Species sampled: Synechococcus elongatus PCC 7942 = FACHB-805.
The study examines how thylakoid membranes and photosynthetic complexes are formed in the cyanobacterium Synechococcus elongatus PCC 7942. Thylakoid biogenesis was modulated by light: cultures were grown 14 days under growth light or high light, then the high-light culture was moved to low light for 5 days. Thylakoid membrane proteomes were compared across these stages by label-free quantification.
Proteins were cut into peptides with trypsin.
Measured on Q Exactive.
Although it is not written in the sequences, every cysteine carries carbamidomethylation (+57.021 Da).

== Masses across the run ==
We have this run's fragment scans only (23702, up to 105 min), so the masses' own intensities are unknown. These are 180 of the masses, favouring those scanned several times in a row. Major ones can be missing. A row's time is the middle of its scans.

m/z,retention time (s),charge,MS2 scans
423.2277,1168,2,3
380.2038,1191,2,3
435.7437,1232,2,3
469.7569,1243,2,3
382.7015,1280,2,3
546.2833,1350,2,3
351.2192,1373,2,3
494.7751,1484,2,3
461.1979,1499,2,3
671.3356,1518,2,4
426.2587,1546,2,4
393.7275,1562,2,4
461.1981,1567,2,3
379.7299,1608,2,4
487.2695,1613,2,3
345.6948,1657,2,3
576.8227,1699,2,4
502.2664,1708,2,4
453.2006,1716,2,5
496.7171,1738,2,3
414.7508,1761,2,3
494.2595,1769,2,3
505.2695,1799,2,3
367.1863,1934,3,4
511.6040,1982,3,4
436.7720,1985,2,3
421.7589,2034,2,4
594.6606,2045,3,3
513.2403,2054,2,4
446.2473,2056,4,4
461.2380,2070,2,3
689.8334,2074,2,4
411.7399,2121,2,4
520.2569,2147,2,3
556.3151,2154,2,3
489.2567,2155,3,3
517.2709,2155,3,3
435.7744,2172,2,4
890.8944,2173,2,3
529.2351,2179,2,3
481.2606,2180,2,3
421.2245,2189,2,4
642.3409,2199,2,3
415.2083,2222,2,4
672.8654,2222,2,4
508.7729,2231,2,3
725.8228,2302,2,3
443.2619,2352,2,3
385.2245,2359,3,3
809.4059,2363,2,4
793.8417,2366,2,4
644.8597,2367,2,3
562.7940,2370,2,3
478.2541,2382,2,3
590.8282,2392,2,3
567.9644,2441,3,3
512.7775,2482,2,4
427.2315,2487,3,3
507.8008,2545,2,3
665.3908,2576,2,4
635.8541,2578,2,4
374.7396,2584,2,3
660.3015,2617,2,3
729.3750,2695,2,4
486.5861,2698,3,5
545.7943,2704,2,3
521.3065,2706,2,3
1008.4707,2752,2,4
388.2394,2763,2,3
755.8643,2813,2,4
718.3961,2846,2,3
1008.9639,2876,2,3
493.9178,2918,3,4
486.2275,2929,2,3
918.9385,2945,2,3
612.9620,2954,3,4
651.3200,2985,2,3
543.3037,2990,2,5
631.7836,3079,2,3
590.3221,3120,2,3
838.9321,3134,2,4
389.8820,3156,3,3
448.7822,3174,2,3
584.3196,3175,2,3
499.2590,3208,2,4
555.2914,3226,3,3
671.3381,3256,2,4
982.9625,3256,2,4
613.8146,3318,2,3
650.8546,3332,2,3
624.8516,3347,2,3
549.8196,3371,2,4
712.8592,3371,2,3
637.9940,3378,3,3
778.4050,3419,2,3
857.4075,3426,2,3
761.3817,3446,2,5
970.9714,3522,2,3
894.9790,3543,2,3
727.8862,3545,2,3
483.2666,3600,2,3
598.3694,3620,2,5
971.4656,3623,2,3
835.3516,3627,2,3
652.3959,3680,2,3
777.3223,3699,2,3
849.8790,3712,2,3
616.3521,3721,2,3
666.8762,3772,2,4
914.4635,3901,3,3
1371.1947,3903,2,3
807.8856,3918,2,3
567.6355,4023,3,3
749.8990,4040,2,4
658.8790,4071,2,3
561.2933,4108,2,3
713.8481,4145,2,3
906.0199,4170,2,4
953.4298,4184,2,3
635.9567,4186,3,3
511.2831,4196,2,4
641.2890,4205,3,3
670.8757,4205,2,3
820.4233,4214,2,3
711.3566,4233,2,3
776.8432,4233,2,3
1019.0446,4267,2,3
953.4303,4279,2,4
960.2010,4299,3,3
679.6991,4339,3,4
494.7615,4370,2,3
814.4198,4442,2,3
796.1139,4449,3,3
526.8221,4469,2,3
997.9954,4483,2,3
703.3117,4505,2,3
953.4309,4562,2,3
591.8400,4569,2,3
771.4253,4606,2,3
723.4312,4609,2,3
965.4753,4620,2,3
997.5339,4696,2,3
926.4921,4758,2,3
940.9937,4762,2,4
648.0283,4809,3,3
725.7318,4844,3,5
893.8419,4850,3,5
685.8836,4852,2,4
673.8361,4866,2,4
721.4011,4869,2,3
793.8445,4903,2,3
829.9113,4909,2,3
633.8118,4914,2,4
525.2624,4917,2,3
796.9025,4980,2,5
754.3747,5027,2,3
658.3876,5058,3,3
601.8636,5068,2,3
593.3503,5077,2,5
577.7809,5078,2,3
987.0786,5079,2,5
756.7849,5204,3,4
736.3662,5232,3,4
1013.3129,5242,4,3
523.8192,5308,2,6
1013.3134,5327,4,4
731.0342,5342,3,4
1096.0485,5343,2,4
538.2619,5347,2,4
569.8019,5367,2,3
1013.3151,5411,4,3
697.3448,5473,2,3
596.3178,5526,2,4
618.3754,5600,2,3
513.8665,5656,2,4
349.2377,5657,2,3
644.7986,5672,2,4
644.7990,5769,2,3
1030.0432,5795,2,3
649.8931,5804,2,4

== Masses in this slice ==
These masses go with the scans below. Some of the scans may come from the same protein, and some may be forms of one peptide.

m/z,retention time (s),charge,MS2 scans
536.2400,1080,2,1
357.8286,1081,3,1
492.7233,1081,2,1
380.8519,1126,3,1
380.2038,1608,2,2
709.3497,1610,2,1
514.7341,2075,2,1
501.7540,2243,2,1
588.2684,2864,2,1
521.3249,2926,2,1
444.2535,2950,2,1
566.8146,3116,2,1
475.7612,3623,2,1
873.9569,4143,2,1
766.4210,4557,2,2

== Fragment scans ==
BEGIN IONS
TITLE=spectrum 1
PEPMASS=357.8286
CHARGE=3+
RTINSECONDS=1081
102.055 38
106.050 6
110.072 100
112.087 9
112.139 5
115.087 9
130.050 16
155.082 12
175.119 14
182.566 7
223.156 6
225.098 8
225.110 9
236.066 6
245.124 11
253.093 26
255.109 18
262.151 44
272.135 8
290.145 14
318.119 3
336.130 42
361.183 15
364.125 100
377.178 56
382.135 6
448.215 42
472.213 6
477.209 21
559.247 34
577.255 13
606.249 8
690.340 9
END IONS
What each peak is: 106.050 y(1), 262.151 y(2), 377.178 y(3), 448.215 y(4), 577.255 y(5), 690.340 y(6), 382.135 b(3), 245.124 y(2)-NH3, 559.247 y(5)-H2O, 364.125 b(3)-H2O, 182.566 b(3)-H2O(2+), 477.209 b(4)-H2O, 606.249 b(5)-H2O, 102.055 a(1), 225.098 int(DH-CO), 253.093 int(DH), 272.135 int(DR), 472.213 int(EADR), 110.072 imm H, 112.087 imm R-NH3
Best candidate: EDHIEADRS
How sure: firm

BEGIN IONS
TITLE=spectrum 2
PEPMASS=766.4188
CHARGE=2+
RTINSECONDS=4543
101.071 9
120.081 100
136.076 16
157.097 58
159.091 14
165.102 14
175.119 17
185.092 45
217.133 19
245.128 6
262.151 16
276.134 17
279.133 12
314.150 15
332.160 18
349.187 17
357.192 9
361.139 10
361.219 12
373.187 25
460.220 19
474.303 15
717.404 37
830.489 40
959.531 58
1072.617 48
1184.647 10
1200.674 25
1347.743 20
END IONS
What each peak is: 175.119 y(1), 262.151 y(2), 361.219 y(3), 474.303 y(4), 717.404 y(6), 830.489 y(7), 959.531 y(8), 1072.617 y(9), 1200.674 y(10), 1347.743 y(11), 185.092 b(2), 332.160 b(3), 460.220 b(4), 245.128 y(2)-NH3, 314.150 b(3)-H2O, 157.097 a(2), 276.134 int(FQ), 357.192 int(LGW), 373.187 int(PFQ), 101.071 imm Q, 120.081 imm F, 159.091 imm W
Best candidate: SPFQLELGWLVSR
How sure: firm

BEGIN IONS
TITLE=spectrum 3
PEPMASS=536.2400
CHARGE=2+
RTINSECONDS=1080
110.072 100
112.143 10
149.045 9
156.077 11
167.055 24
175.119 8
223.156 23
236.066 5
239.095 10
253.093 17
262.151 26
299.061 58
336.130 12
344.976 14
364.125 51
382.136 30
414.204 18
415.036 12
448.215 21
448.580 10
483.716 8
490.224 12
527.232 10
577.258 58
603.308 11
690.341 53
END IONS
The same neutral mass as scan 1, in a different charge state and at about the same time. Recurring here: scan 1's b(3), y(2), y(4), y(5) and y(6).
What each peak is: 262.151 y(2), 448.215 y(4), 577.258 y(5), 690.341 y(6), 414.204 y(7)(2+), 382.136 b(3), 483.716 b(8)(2+), 364.125 b(3)-H2O, 527.232 parent-H2O(2+), 253.093 int(DH), 110.072 imm H
Best candidate: EDHIEADRS
How sure: firm

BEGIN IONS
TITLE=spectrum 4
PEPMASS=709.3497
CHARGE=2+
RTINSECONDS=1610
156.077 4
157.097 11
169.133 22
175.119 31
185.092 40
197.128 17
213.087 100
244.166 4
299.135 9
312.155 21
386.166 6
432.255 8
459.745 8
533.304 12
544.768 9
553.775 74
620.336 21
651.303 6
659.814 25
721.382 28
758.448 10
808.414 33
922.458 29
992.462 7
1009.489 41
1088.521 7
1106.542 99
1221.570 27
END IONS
What each peak is: 175.119 y(1), 432.255 y(4), 533.304 y(5), 620.336 y(6), 721.382 y(7), 808.414 y(8), 922.458 y(9), 1009.489 y(10), 1106.542 y(11), 553.775 y(11)(2+), 1221.570 y(12), 659.814 y(13)(2+), 197.128 b(2), 312.155 b(3), 992.462 y(10)-NH3, 544.768 y(11)-H2O(2+), 651.303 y(13)-NH3(2+), 169.133 a(2), 157.097 int(PS-CO), 185.092 int(PS), 213.087 int(PD), 299.135 int(PSN), 386.166 int(PSNS)
Best candidate: VPDPSNSTSTSAVR
How sure: firm

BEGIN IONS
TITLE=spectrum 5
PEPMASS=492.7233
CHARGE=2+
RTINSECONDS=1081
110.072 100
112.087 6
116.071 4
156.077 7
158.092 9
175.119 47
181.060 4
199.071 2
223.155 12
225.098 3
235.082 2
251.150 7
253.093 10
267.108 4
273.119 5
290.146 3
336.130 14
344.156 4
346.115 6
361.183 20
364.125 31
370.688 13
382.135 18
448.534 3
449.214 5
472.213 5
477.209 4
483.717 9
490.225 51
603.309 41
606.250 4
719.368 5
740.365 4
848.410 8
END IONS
Against scan 1, the neutral mass is about 87.03 Da lighter. The peaks in common include that scan's b(3). Moved by the same mass: that scan's y(2) to 175.119 (y(1) here), y(3) to 290.146 (y(2) here), y(4) to 361.183 (y(3) here), y(5) to 490.225 (y(4) here), y(6) to 603.309 (y(5) here).
What each peak is: 175.119 y(1), 290.146 y(2), 361.183 y(3), 490.225 y(4), 603.309 y(5), 740.365 y(6), 370.688 y(6)(2+), 382.135 b(3), 158.092 y(1)-NH3, 273.119 y(2)-NH3, 344.156 y(3)-NH3, 472.213 y(4)-H2O, 364.125 b(3)-H2O, 477.209 b(4)-H2O, 606.250 b(5)-H2O, 483.717 parent-H2O(2+), 223.155 int(HI-CO), 225.098 int(DH-CO), 251.150 int(HI), 253.093 int(DH), 110.072 imm H, 112.087 imm R-NH3
Best candidate: EDHIEADR
How sure: firm

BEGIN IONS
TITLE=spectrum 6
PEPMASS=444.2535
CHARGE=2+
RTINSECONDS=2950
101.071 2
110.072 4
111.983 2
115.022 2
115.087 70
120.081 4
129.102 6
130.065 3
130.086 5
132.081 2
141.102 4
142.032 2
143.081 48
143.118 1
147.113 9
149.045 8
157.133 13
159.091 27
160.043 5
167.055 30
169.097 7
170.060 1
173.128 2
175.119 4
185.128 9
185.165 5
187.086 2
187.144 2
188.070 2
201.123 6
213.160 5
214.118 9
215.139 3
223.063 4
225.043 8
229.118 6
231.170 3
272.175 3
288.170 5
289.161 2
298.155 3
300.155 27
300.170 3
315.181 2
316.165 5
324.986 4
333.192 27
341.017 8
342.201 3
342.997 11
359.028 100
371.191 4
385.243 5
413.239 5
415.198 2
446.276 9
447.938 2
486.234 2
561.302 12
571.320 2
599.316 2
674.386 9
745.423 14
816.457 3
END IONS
What each peak is: 147.113 y(1), 333.192 y(2), 446.276 y(3), 561.302 y(4), 674.386 y(5), 745.423 y(6), 816.457 y(7), 143.081 b(2), 214.118 b(3), 129.102 y(1)-H2O, 130.086 y(1)-NH3, 315.181 y(2)-H2O, 316.165 y(2)-NH3, 115.087 a(2), 157.133 int(AL-CO), 185.128 int(AL), 201.123 int(LD-CO), 229.118 int(LD), 272.175 int(LW-CO), 300.155 int(ALD), 300.170 int(LW), 342.201 int(LDL), 371.191 int(AALD), 413.239 int(ALDL), 415.198 int(DLW), 159.091 imm W
Best candidate: AAALDLWK
How sure: firm

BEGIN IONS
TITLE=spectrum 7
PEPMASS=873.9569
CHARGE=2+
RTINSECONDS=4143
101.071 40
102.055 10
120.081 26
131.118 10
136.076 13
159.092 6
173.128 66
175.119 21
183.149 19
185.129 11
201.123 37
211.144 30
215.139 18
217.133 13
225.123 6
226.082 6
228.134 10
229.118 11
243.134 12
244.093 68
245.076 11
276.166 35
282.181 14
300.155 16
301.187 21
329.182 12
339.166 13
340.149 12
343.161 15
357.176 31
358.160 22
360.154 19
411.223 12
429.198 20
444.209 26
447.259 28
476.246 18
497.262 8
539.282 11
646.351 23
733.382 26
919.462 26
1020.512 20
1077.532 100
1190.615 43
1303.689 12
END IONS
What each peak is: 175.119 y(1), 276.166 y(2), 476.246 y(4), 646.351 y(6), 733.382 y(7), 919.462 y(8), 1020.512 y(9), 1077.532 y(10), 1190.615 y(11), 1303.689 y(12), 201.123 b(2), 329.182 b(3), 444.209 b(4), 539.282 b(5)-H2O, 173.128 a(2), 301.187 a(3), 185.129 int(IA), 228.134 int(VQ), 229.118 int(DL), 244.093 int(QD), 343.161 int(VQD), 357.176 int(QDL), 101.071 imm Q, 102.055 imm E, 159.092 imm W
Best candidate: TVQDLLGTWSGIAETR
How sure: firm

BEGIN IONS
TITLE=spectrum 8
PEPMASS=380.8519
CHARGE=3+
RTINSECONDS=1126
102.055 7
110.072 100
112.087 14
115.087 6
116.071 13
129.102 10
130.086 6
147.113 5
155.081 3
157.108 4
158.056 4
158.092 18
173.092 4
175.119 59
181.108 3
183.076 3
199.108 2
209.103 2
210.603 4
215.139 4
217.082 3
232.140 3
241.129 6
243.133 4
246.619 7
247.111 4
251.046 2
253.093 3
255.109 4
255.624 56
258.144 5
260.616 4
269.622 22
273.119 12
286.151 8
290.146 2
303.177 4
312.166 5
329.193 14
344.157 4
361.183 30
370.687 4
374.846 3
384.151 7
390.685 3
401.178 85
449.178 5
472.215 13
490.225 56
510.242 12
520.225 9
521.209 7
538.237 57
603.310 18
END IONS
Relative to scan 5, the neutral mass is about 156.10 Da heavier. Recurring here: that scan's y(1), y(2), y(3), y(4), y(5) and y(6)(2+). Moved by the same mass: that scan's b(3) to 538.237 (b(4) here).
What each peak is: 175.119 y(1), 290.146 y(2), 361.183 y(3), 490.225 y(4), 603.310 y(5), 370.687 y(6)(2+), 286.151 b(2), 401.178 b(3), 538.237 b(4), 269.622 b(4)(2+), 390.685 b(6)(2+), 157.108 y(1)-H2O, 158.092 y(1)-NH3, 273.119 y(2)-NH3, 344.157 y(3)-NH3, 472.215 y(4)-H2O, 384.151 b(3)-NH3, 520.225 b(4)-H2O, 521.209 b(4)-NH3, 260.616 b(4)-H2O(2+), 510.242 a(4), 374.846 parent-H2O(3+), 215.139 int(IE-CO), 243.133 int(IE), 253.093 int(DH), 102.055 imm E, 110.072 imm H, 112.087 imm R-NH3
Best candidate: REDHIEADR
How sure: firm

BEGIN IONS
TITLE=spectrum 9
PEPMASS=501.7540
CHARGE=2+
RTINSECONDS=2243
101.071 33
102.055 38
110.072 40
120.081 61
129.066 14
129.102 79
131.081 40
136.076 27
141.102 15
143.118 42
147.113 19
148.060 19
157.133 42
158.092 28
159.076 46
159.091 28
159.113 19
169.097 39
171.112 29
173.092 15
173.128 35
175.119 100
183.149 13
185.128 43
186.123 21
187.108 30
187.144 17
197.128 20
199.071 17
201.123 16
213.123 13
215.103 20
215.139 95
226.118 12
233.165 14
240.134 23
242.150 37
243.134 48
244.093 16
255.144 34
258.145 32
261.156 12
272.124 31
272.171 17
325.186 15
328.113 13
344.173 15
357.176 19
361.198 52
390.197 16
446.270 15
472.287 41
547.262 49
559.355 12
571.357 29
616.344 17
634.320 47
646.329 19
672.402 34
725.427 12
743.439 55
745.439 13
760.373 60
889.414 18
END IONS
What each peak is: 175.119 y(1), 361.198 y(2), 547.262 y(4), 646.329 y(5), 760.373 y(6), 889.414 y(7), 243.134 b(2), 357.176 b(3), 158.092 y(1)-NH3, 344.173 y(2)-NH3, 215.139 a(2), 102.055 imm E, 159.091 imm W
Best candidate: LENVGEWR
How sure: firm

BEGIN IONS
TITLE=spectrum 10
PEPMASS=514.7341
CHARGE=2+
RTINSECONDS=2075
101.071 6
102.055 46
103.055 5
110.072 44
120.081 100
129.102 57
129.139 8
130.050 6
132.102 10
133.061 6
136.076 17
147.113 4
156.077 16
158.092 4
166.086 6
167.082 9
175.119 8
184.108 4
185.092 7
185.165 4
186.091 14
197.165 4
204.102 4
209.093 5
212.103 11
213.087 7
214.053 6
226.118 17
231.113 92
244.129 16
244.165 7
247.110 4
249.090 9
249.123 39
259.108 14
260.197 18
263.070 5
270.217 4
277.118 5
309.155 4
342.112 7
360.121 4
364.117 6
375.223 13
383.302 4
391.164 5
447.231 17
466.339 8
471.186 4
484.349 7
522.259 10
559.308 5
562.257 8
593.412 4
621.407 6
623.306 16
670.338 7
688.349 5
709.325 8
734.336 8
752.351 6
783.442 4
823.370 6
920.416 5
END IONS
What each peak is: 132.102 y(1), 260.197 y(2), 375.223 y(3), 522.259 y(4), 623.306 y(5), 752.351 y(6), 277.118 b(2), 559.308 y(5)-CH4SO, 688.349 y(6)-CH4SO, 734.336 y(6)-H2O, 259.108 b(2)-H2O, 102.055 a(1), 249.123 a(2), 364.117 int(TM(ox)D), 391.164 int(M(ox)DK), 120.081 imm F
Best candidate: EFETM(ox)DKL
How sure: firm

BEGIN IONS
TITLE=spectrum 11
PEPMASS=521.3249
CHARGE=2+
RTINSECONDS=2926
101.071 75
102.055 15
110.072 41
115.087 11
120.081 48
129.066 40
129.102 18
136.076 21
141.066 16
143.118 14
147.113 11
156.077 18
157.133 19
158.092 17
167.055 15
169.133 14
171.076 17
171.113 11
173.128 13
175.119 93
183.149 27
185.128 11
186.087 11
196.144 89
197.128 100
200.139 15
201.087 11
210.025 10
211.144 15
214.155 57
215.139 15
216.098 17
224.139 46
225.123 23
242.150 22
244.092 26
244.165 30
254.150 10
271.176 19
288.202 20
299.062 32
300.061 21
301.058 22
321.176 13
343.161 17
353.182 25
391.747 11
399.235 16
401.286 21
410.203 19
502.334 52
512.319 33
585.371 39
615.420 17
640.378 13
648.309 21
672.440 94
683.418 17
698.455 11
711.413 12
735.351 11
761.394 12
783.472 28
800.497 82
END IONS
What each peak is: 175.119 y(1), 288.202 y(2), 401.286 y(3), 502.334 y(4), 615.420 y(5), 672.440 y(6), 800.497 y(7), 242.150 b(2), 158.092 y(1)-NH3, 271.176 y(2)-NH3, 783.472 y(7)-NH3, 391.747 y(7)-H2O(2+), 224.139 b(2)-H2O, 225.123 b(2)-NH3, 353.182 b(3)-NH3, 410.203 b(4)-NH3, 101.071 a(1), 214.155 a(2), 512.319 parent-H2O(2+), 143.118 int(GL-CO), 171.113 int(GL), 186.087 int(QG), 197.128 int(LT-H2O), 215.139 int(LT)
Best candidate: QLQGLTLIR
How sure: firm

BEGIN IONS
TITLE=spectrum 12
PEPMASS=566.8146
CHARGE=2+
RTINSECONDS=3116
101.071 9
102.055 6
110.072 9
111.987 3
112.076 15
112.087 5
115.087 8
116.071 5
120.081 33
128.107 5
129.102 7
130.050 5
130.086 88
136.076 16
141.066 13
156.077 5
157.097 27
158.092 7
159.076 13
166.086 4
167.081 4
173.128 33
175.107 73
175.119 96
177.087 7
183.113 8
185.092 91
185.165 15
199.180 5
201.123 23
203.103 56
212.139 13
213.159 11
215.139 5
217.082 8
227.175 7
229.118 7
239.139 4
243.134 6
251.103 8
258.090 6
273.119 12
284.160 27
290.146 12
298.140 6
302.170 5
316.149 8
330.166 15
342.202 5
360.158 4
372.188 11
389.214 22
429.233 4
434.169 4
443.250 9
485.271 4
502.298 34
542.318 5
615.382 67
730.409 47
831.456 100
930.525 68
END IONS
What each peak is: 175.119 y(1), 290.146 y(2), 389.214 y(3), 502.298 y(4), 615.382 y(5), 730.409 y(6), 831.456 y(7), 930.525 y(8), 203.103 b(2), 302.170 b(3), 158.092 y(1)-NH3, 273.119 y(2)-NH3, 372.188 y(3)-NH3, 485.271 y(4)-NH3, 185.092 b(2)-H2O, 284.160 b(3)-H2O, 175.107 a(2), 173.128 int(TV-CO), 183.113 int(TV-H2O), 185.165 int(LV-CO), 199.180 int(LL-CO), 201.123 int(TV), 213.159 int(LV), 217.082 int(TD), 227.175 int(LL), 229.118 int(DL), 298.140 int(VTD-H2O), 316.149 int(VTD), 330.166 int(TDL), 342.202 int(DLL), 429.233 int(VTDL), 443.250 int(TDLL), 112.087 imm R-NH3
Best candidate: TTVTDLLVDR
How sure: firm

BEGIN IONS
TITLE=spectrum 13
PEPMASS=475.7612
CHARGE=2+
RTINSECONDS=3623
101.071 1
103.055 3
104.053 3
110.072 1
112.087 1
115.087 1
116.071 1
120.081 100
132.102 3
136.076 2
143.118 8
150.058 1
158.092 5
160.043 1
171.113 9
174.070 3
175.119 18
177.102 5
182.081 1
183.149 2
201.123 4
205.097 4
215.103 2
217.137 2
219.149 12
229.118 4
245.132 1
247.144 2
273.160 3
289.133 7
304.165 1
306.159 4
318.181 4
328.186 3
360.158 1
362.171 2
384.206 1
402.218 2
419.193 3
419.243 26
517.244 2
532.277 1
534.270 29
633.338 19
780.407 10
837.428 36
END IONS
What each peak is: 175.119 y(1), 306.159 y(2), 419.243 y(3), 534.270 y(4), 633.338 y(5), 780.407 y(6), 837.428 y(7), 171.113 b(2), 318.181 b(3), 532.277 b(5), 158.092 y(1)-NH3, 289.133 y(2)-NH3, 402.218 y(3)-NH3, 517.244 y(4)-NH3, 143.118 a(2), 177.102 int(GF-CO), 201.123 int(DL-CO), 205.097 int(GF), 215.103 int(VD), 217.137 int(LM-CO), 219.149 int(FV-CO), 229.118 int(DL), 245.132 int(LM), 247.144 int(FV), 304.165 int(GFV), 328.186 int(VDL), 360.158 int(DLM), 362.171 int(FVD), 419.193 int(GFVD), 104.053 imm M, 112.087 imm R-NH3, 120.081 imm F
Best candidate: LGFVDLMR
How sure: firm

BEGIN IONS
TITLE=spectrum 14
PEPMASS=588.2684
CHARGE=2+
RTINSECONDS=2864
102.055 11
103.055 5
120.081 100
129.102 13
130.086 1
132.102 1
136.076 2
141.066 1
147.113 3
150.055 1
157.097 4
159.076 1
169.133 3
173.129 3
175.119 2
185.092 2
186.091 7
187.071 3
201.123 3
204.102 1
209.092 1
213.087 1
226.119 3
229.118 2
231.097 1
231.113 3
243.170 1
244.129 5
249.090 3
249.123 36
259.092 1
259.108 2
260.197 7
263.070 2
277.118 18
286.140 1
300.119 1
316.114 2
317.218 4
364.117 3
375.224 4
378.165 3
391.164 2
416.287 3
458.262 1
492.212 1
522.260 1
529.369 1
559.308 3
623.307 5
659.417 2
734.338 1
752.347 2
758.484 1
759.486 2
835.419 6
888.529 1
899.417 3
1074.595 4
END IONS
Relative to scan 10, this peptide measures about 147.07 Da heavier. Recurring here: scan 10's y(1), y(2), y(3), y(4), y(5) and y(6).
What each peak is: 132.102 y(1), 260.197 y(2), 375.224 y(3), 522.260 y(4), 623.307 y(5), 752.347 y(6), 899.417 y(7), 277.118 b(2), 243.170 y(2)-NH3, 458.262 y(4)-CH4SO, 559.308 y(5)-CH4SO, 734.338 y(6)-H2O, 835.419 y(7)-CH4SO, 259.108 b(2)-H2O, 249.123 a(2), 213.087 int(ET-H2O), 231.097 int(ET), 244.129 int(DK), 249.090 int(TM(ox)), 263.070 int(M(ox)D), 364.117 int(TM(ox)D), 378.165 int(FET), 391.164 int(M(ox)DK), 492.212 int(TM(ox)DK), 102.055 imm E, 120.081 imm F
Best candidate: FEFETM(ox)DKL
How sure: firm

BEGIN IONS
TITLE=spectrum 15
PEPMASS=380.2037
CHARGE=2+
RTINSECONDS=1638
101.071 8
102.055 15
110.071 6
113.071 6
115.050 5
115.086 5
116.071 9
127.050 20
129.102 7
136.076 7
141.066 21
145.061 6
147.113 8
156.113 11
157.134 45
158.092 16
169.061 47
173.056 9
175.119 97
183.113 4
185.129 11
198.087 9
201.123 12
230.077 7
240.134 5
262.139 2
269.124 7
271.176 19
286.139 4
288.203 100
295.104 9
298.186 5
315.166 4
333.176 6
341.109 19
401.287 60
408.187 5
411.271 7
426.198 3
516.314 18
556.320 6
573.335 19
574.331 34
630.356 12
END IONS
What each peak is: 175.119 y(1), 288.203 y(2), 401.287 y(3), 516.314 y(4), 573.335 y(5), 630.356 y(6), 158.092 y(1)-NH3, 271.176 y(2)-NH3, 169.061 b(2)-H2O, 341.109 b(4)-H2O, 102.055 a(1), 115.050 int(GG), 145.061 int(GD-CO), 173.056 int(GD), 230.077 int(GGD), 286.139 int(GDI)
Best candidate: EGGDILR
How sure: firm

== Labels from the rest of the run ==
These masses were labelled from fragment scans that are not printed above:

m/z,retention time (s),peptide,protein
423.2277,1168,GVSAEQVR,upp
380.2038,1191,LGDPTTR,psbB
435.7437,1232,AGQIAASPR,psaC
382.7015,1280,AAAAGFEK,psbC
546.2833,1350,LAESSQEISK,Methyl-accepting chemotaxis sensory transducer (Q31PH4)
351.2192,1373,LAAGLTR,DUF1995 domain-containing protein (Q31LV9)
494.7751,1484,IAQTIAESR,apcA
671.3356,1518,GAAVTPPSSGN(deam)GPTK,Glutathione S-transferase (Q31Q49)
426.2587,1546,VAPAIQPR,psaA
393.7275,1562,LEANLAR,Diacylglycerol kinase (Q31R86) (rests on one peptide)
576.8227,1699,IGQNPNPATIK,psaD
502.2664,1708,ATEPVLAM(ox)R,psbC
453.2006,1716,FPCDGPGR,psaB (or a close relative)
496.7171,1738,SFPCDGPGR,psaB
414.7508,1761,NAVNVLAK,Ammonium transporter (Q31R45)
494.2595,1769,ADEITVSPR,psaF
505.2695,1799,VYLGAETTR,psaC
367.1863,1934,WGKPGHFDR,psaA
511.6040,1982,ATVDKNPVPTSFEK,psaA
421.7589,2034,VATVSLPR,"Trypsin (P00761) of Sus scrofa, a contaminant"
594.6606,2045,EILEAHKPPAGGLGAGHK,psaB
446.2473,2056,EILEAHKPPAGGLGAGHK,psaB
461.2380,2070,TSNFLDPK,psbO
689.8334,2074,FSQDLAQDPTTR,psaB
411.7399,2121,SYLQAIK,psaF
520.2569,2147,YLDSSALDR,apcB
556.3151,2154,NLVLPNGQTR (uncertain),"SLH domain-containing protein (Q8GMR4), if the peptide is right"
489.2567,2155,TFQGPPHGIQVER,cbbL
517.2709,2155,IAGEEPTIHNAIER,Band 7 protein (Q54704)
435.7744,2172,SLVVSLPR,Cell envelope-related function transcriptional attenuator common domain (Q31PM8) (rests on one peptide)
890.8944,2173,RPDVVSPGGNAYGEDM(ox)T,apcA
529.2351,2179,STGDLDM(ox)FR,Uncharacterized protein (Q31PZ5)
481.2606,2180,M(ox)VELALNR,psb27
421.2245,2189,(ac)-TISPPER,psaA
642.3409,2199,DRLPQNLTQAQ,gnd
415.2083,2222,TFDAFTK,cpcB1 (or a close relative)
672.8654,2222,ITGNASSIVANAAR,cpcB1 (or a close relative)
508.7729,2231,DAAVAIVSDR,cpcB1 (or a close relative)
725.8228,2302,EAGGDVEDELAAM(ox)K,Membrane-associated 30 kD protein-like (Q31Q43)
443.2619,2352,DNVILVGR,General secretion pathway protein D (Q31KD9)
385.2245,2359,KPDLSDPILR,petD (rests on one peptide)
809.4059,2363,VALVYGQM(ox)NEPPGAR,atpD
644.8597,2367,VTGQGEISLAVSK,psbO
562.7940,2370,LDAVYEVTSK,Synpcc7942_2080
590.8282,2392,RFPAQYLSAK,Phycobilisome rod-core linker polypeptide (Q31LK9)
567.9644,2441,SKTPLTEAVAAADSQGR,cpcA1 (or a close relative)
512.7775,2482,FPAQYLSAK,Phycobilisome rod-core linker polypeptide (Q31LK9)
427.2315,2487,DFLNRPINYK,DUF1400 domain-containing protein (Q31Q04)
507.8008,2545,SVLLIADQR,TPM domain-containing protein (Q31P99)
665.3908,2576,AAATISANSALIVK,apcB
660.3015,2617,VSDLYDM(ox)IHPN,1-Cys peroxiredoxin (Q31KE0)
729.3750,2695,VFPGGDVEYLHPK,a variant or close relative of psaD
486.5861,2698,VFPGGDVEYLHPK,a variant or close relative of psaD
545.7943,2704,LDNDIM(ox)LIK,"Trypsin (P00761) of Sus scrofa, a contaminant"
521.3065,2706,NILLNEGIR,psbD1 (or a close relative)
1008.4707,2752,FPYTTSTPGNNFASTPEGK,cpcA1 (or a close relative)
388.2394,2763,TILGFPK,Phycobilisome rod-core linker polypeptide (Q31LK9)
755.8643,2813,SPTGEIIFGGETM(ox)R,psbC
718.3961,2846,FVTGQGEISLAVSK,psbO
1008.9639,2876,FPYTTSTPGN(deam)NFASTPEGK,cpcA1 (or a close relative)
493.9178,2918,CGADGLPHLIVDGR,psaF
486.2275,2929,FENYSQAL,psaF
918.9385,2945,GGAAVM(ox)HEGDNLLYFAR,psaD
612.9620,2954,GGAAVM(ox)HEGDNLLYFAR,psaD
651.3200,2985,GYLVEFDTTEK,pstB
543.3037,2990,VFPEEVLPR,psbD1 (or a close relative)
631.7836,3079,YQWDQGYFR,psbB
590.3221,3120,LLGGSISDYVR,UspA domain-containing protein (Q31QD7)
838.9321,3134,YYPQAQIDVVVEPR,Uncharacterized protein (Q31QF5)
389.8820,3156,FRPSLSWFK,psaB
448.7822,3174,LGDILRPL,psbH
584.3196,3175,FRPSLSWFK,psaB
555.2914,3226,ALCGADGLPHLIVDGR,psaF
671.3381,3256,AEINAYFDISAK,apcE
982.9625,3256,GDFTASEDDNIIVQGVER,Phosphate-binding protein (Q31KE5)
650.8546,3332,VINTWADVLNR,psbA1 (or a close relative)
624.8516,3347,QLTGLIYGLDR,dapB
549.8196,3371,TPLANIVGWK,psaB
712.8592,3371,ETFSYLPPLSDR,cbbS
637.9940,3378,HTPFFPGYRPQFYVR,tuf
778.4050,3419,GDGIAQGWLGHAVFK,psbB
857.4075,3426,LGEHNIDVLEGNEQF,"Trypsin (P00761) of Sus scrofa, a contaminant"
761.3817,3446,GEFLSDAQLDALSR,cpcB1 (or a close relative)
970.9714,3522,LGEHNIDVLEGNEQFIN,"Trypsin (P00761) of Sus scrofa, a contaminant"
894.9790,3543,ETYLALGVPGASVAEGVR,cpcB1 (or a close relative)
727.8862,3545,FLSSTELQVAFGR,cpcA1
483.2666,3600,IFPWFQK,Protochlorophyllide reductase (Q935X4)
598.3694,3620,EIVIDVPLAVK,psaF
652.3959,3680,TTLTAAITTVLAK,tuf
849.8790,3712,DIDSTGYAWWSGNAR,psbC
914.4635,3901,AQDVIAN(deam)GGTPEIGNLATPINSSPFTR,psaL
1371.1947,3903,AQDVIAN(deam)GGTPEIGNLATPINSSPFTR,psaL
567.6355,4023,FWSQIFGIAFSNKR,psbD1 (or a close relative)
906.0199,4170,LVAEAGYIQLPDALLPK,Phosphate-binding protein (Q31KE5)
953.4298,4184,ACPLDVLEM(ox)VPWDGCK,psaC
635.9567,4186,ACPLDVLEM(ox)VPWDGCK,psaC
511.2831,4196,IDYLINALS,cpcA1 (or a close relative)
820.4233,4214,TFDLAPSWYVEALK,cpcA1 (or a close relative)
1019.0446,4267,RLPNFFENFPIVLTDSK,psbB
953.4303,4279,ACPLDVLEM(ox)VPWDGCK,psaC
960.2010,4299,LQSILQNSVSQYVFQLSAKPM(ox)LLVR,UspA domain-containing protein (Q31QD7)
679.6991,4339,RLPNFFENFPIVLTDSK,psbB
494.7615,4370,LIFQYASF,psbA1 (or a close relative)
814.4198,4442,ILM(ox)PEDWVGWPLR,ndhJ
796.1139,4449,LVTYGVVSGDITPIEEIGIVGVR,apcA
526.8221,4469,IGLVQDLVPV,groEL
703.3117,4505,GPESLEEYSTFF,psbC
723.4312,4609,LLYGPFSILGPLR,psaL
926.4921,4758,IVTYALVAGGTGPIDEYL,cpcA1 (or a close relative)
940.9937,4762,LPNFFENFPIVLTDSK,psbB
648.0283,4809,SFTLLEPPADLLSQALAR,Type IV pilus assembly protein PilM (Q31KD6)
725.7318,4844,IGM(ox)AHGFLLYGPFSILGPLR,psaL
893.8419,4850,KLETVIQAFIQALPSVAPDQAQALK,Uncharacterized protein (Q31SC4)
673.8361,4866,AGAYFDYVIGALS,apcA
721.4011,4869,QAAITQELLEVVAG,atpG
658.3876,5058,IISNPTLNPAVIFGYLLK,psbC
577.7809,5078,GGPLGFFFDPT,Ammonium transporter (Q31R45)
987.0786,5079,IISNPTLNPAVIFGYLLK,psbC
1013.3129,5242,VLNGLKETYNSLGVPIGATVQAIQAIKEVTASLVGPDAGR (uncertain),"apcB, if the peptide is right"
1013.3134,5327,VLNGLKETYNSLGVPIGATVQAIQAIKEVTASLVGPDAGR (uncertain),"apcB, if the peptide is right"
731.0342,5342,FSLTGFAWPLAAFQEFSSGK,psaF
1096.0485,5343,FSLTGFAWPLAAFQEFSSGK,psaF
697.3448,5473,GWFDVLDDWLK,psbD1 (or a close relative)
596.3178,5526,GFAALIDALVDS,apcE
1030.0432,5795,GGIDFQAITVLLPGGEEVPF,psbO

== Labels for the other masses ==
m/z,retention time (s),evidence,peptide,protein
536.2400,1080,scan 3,EDHIEADRS,cbbL
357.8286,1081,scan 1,EDHIEADRS,cbbL
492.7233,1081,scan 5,EDHIEADR,cbbL
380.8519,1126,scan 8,REDHIEADR,cbbL
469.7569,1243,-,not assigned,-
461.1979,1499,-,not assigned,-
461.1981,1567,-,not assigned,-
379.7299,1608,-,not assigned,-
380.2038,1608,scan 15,EGGDILR,cbbL
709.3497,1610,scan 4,VPDPSNSTSTSAVR,Prepilin-type N-terminal cleavage/methylation domain-containing protein (Q8GIS7)
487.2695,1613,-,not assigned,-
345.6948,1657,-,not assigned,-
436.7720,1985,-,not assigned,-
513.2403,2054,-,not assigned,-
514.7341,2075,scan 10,EFETM(ox)DKL,cbbL
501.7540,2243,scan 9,LENVGEWR,DUF3598 domain-containing protein (Q31QR3)
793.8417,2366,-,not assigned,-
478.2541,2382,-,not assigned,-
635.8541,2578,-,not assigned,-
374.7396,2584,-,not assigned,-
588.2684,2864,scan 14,FEFETM(ox)DKL,cbbL
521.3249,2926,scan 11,QLQGLTLIR,DUF3598 domain-containing protein (Q31QR3)
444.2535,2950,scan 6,AAALDLWK,cbbL
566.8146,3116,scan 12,TTVTDLLVDR,Prepilin-type N-terminal cleavage/methylation domain-containing protein (Q8GIS7)
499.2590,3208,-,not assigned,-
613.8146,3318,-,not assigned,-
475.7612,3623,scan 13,LGFVDLMR,cbbL
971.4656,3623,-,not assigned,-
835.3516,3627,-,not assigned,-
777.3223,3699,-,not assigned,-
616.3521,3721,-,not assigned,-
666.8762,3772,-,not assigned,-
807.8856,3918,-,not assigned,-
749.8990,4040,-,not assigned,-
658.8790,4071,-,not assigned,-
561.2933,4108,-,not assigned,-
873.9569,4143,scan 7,TVQDLLGTWSGIAETR,DUF3598 domain-containing protein (Q31QR3)
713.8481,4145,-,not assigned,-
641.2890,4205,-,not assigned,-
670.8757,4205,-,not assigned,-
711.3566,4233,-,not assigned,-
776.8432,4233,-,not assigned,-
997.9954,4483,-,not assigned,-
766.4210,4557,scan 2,SPFQLELGWLVSR,DUF3598 domain-containing protein (Q31QR3)
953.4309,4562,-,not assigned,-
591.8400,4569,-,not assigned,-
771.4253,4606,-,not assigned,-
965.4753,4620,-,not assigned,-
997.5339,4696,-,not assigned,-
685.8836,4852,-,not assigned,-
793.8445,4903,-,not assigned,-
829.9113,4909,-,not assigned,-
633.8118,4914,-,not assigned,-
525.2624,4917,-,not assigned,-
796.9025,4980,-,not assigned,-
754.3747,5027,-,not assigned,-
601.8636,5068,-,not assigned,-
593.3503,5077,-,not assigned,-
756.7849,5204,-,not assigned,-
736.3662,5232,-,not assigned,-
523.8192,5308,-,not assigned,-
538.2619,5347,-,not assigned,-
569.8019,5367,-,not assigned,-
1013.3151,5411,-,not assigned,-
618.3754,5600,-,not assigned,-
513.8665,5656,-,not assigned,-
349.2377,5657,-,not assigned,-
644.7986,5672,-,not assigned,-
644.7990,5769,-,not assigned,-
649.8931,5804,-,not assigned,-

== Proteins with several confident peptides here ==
- Scans 1, 3, 5, 6, 8, 10, 13, 14 and 15: 8 peptides of Ribulose bisphosphate carboxylase large chain (cbbL, Q31NB3). These scans cover residues 340-356, 437-443, 453-460 and 464-472 of its 472 residues.
- Scans 2, 7, 9 and 11: 4 peptides of DUF3598 domain-containing protein (Synpcc7942_0574, Q31QR3). These scans cover residues 9-16, 116-124, 139-154 and 229-241 of its 276 residues.
- Scans 4 and 12: 2 peptides of Prepilin-type N-terminal cleavage/methylation domain-containing protein (SEA0045, Q8GIS7). These scans cover residues 107-120 and 161-170 of its 410 residues.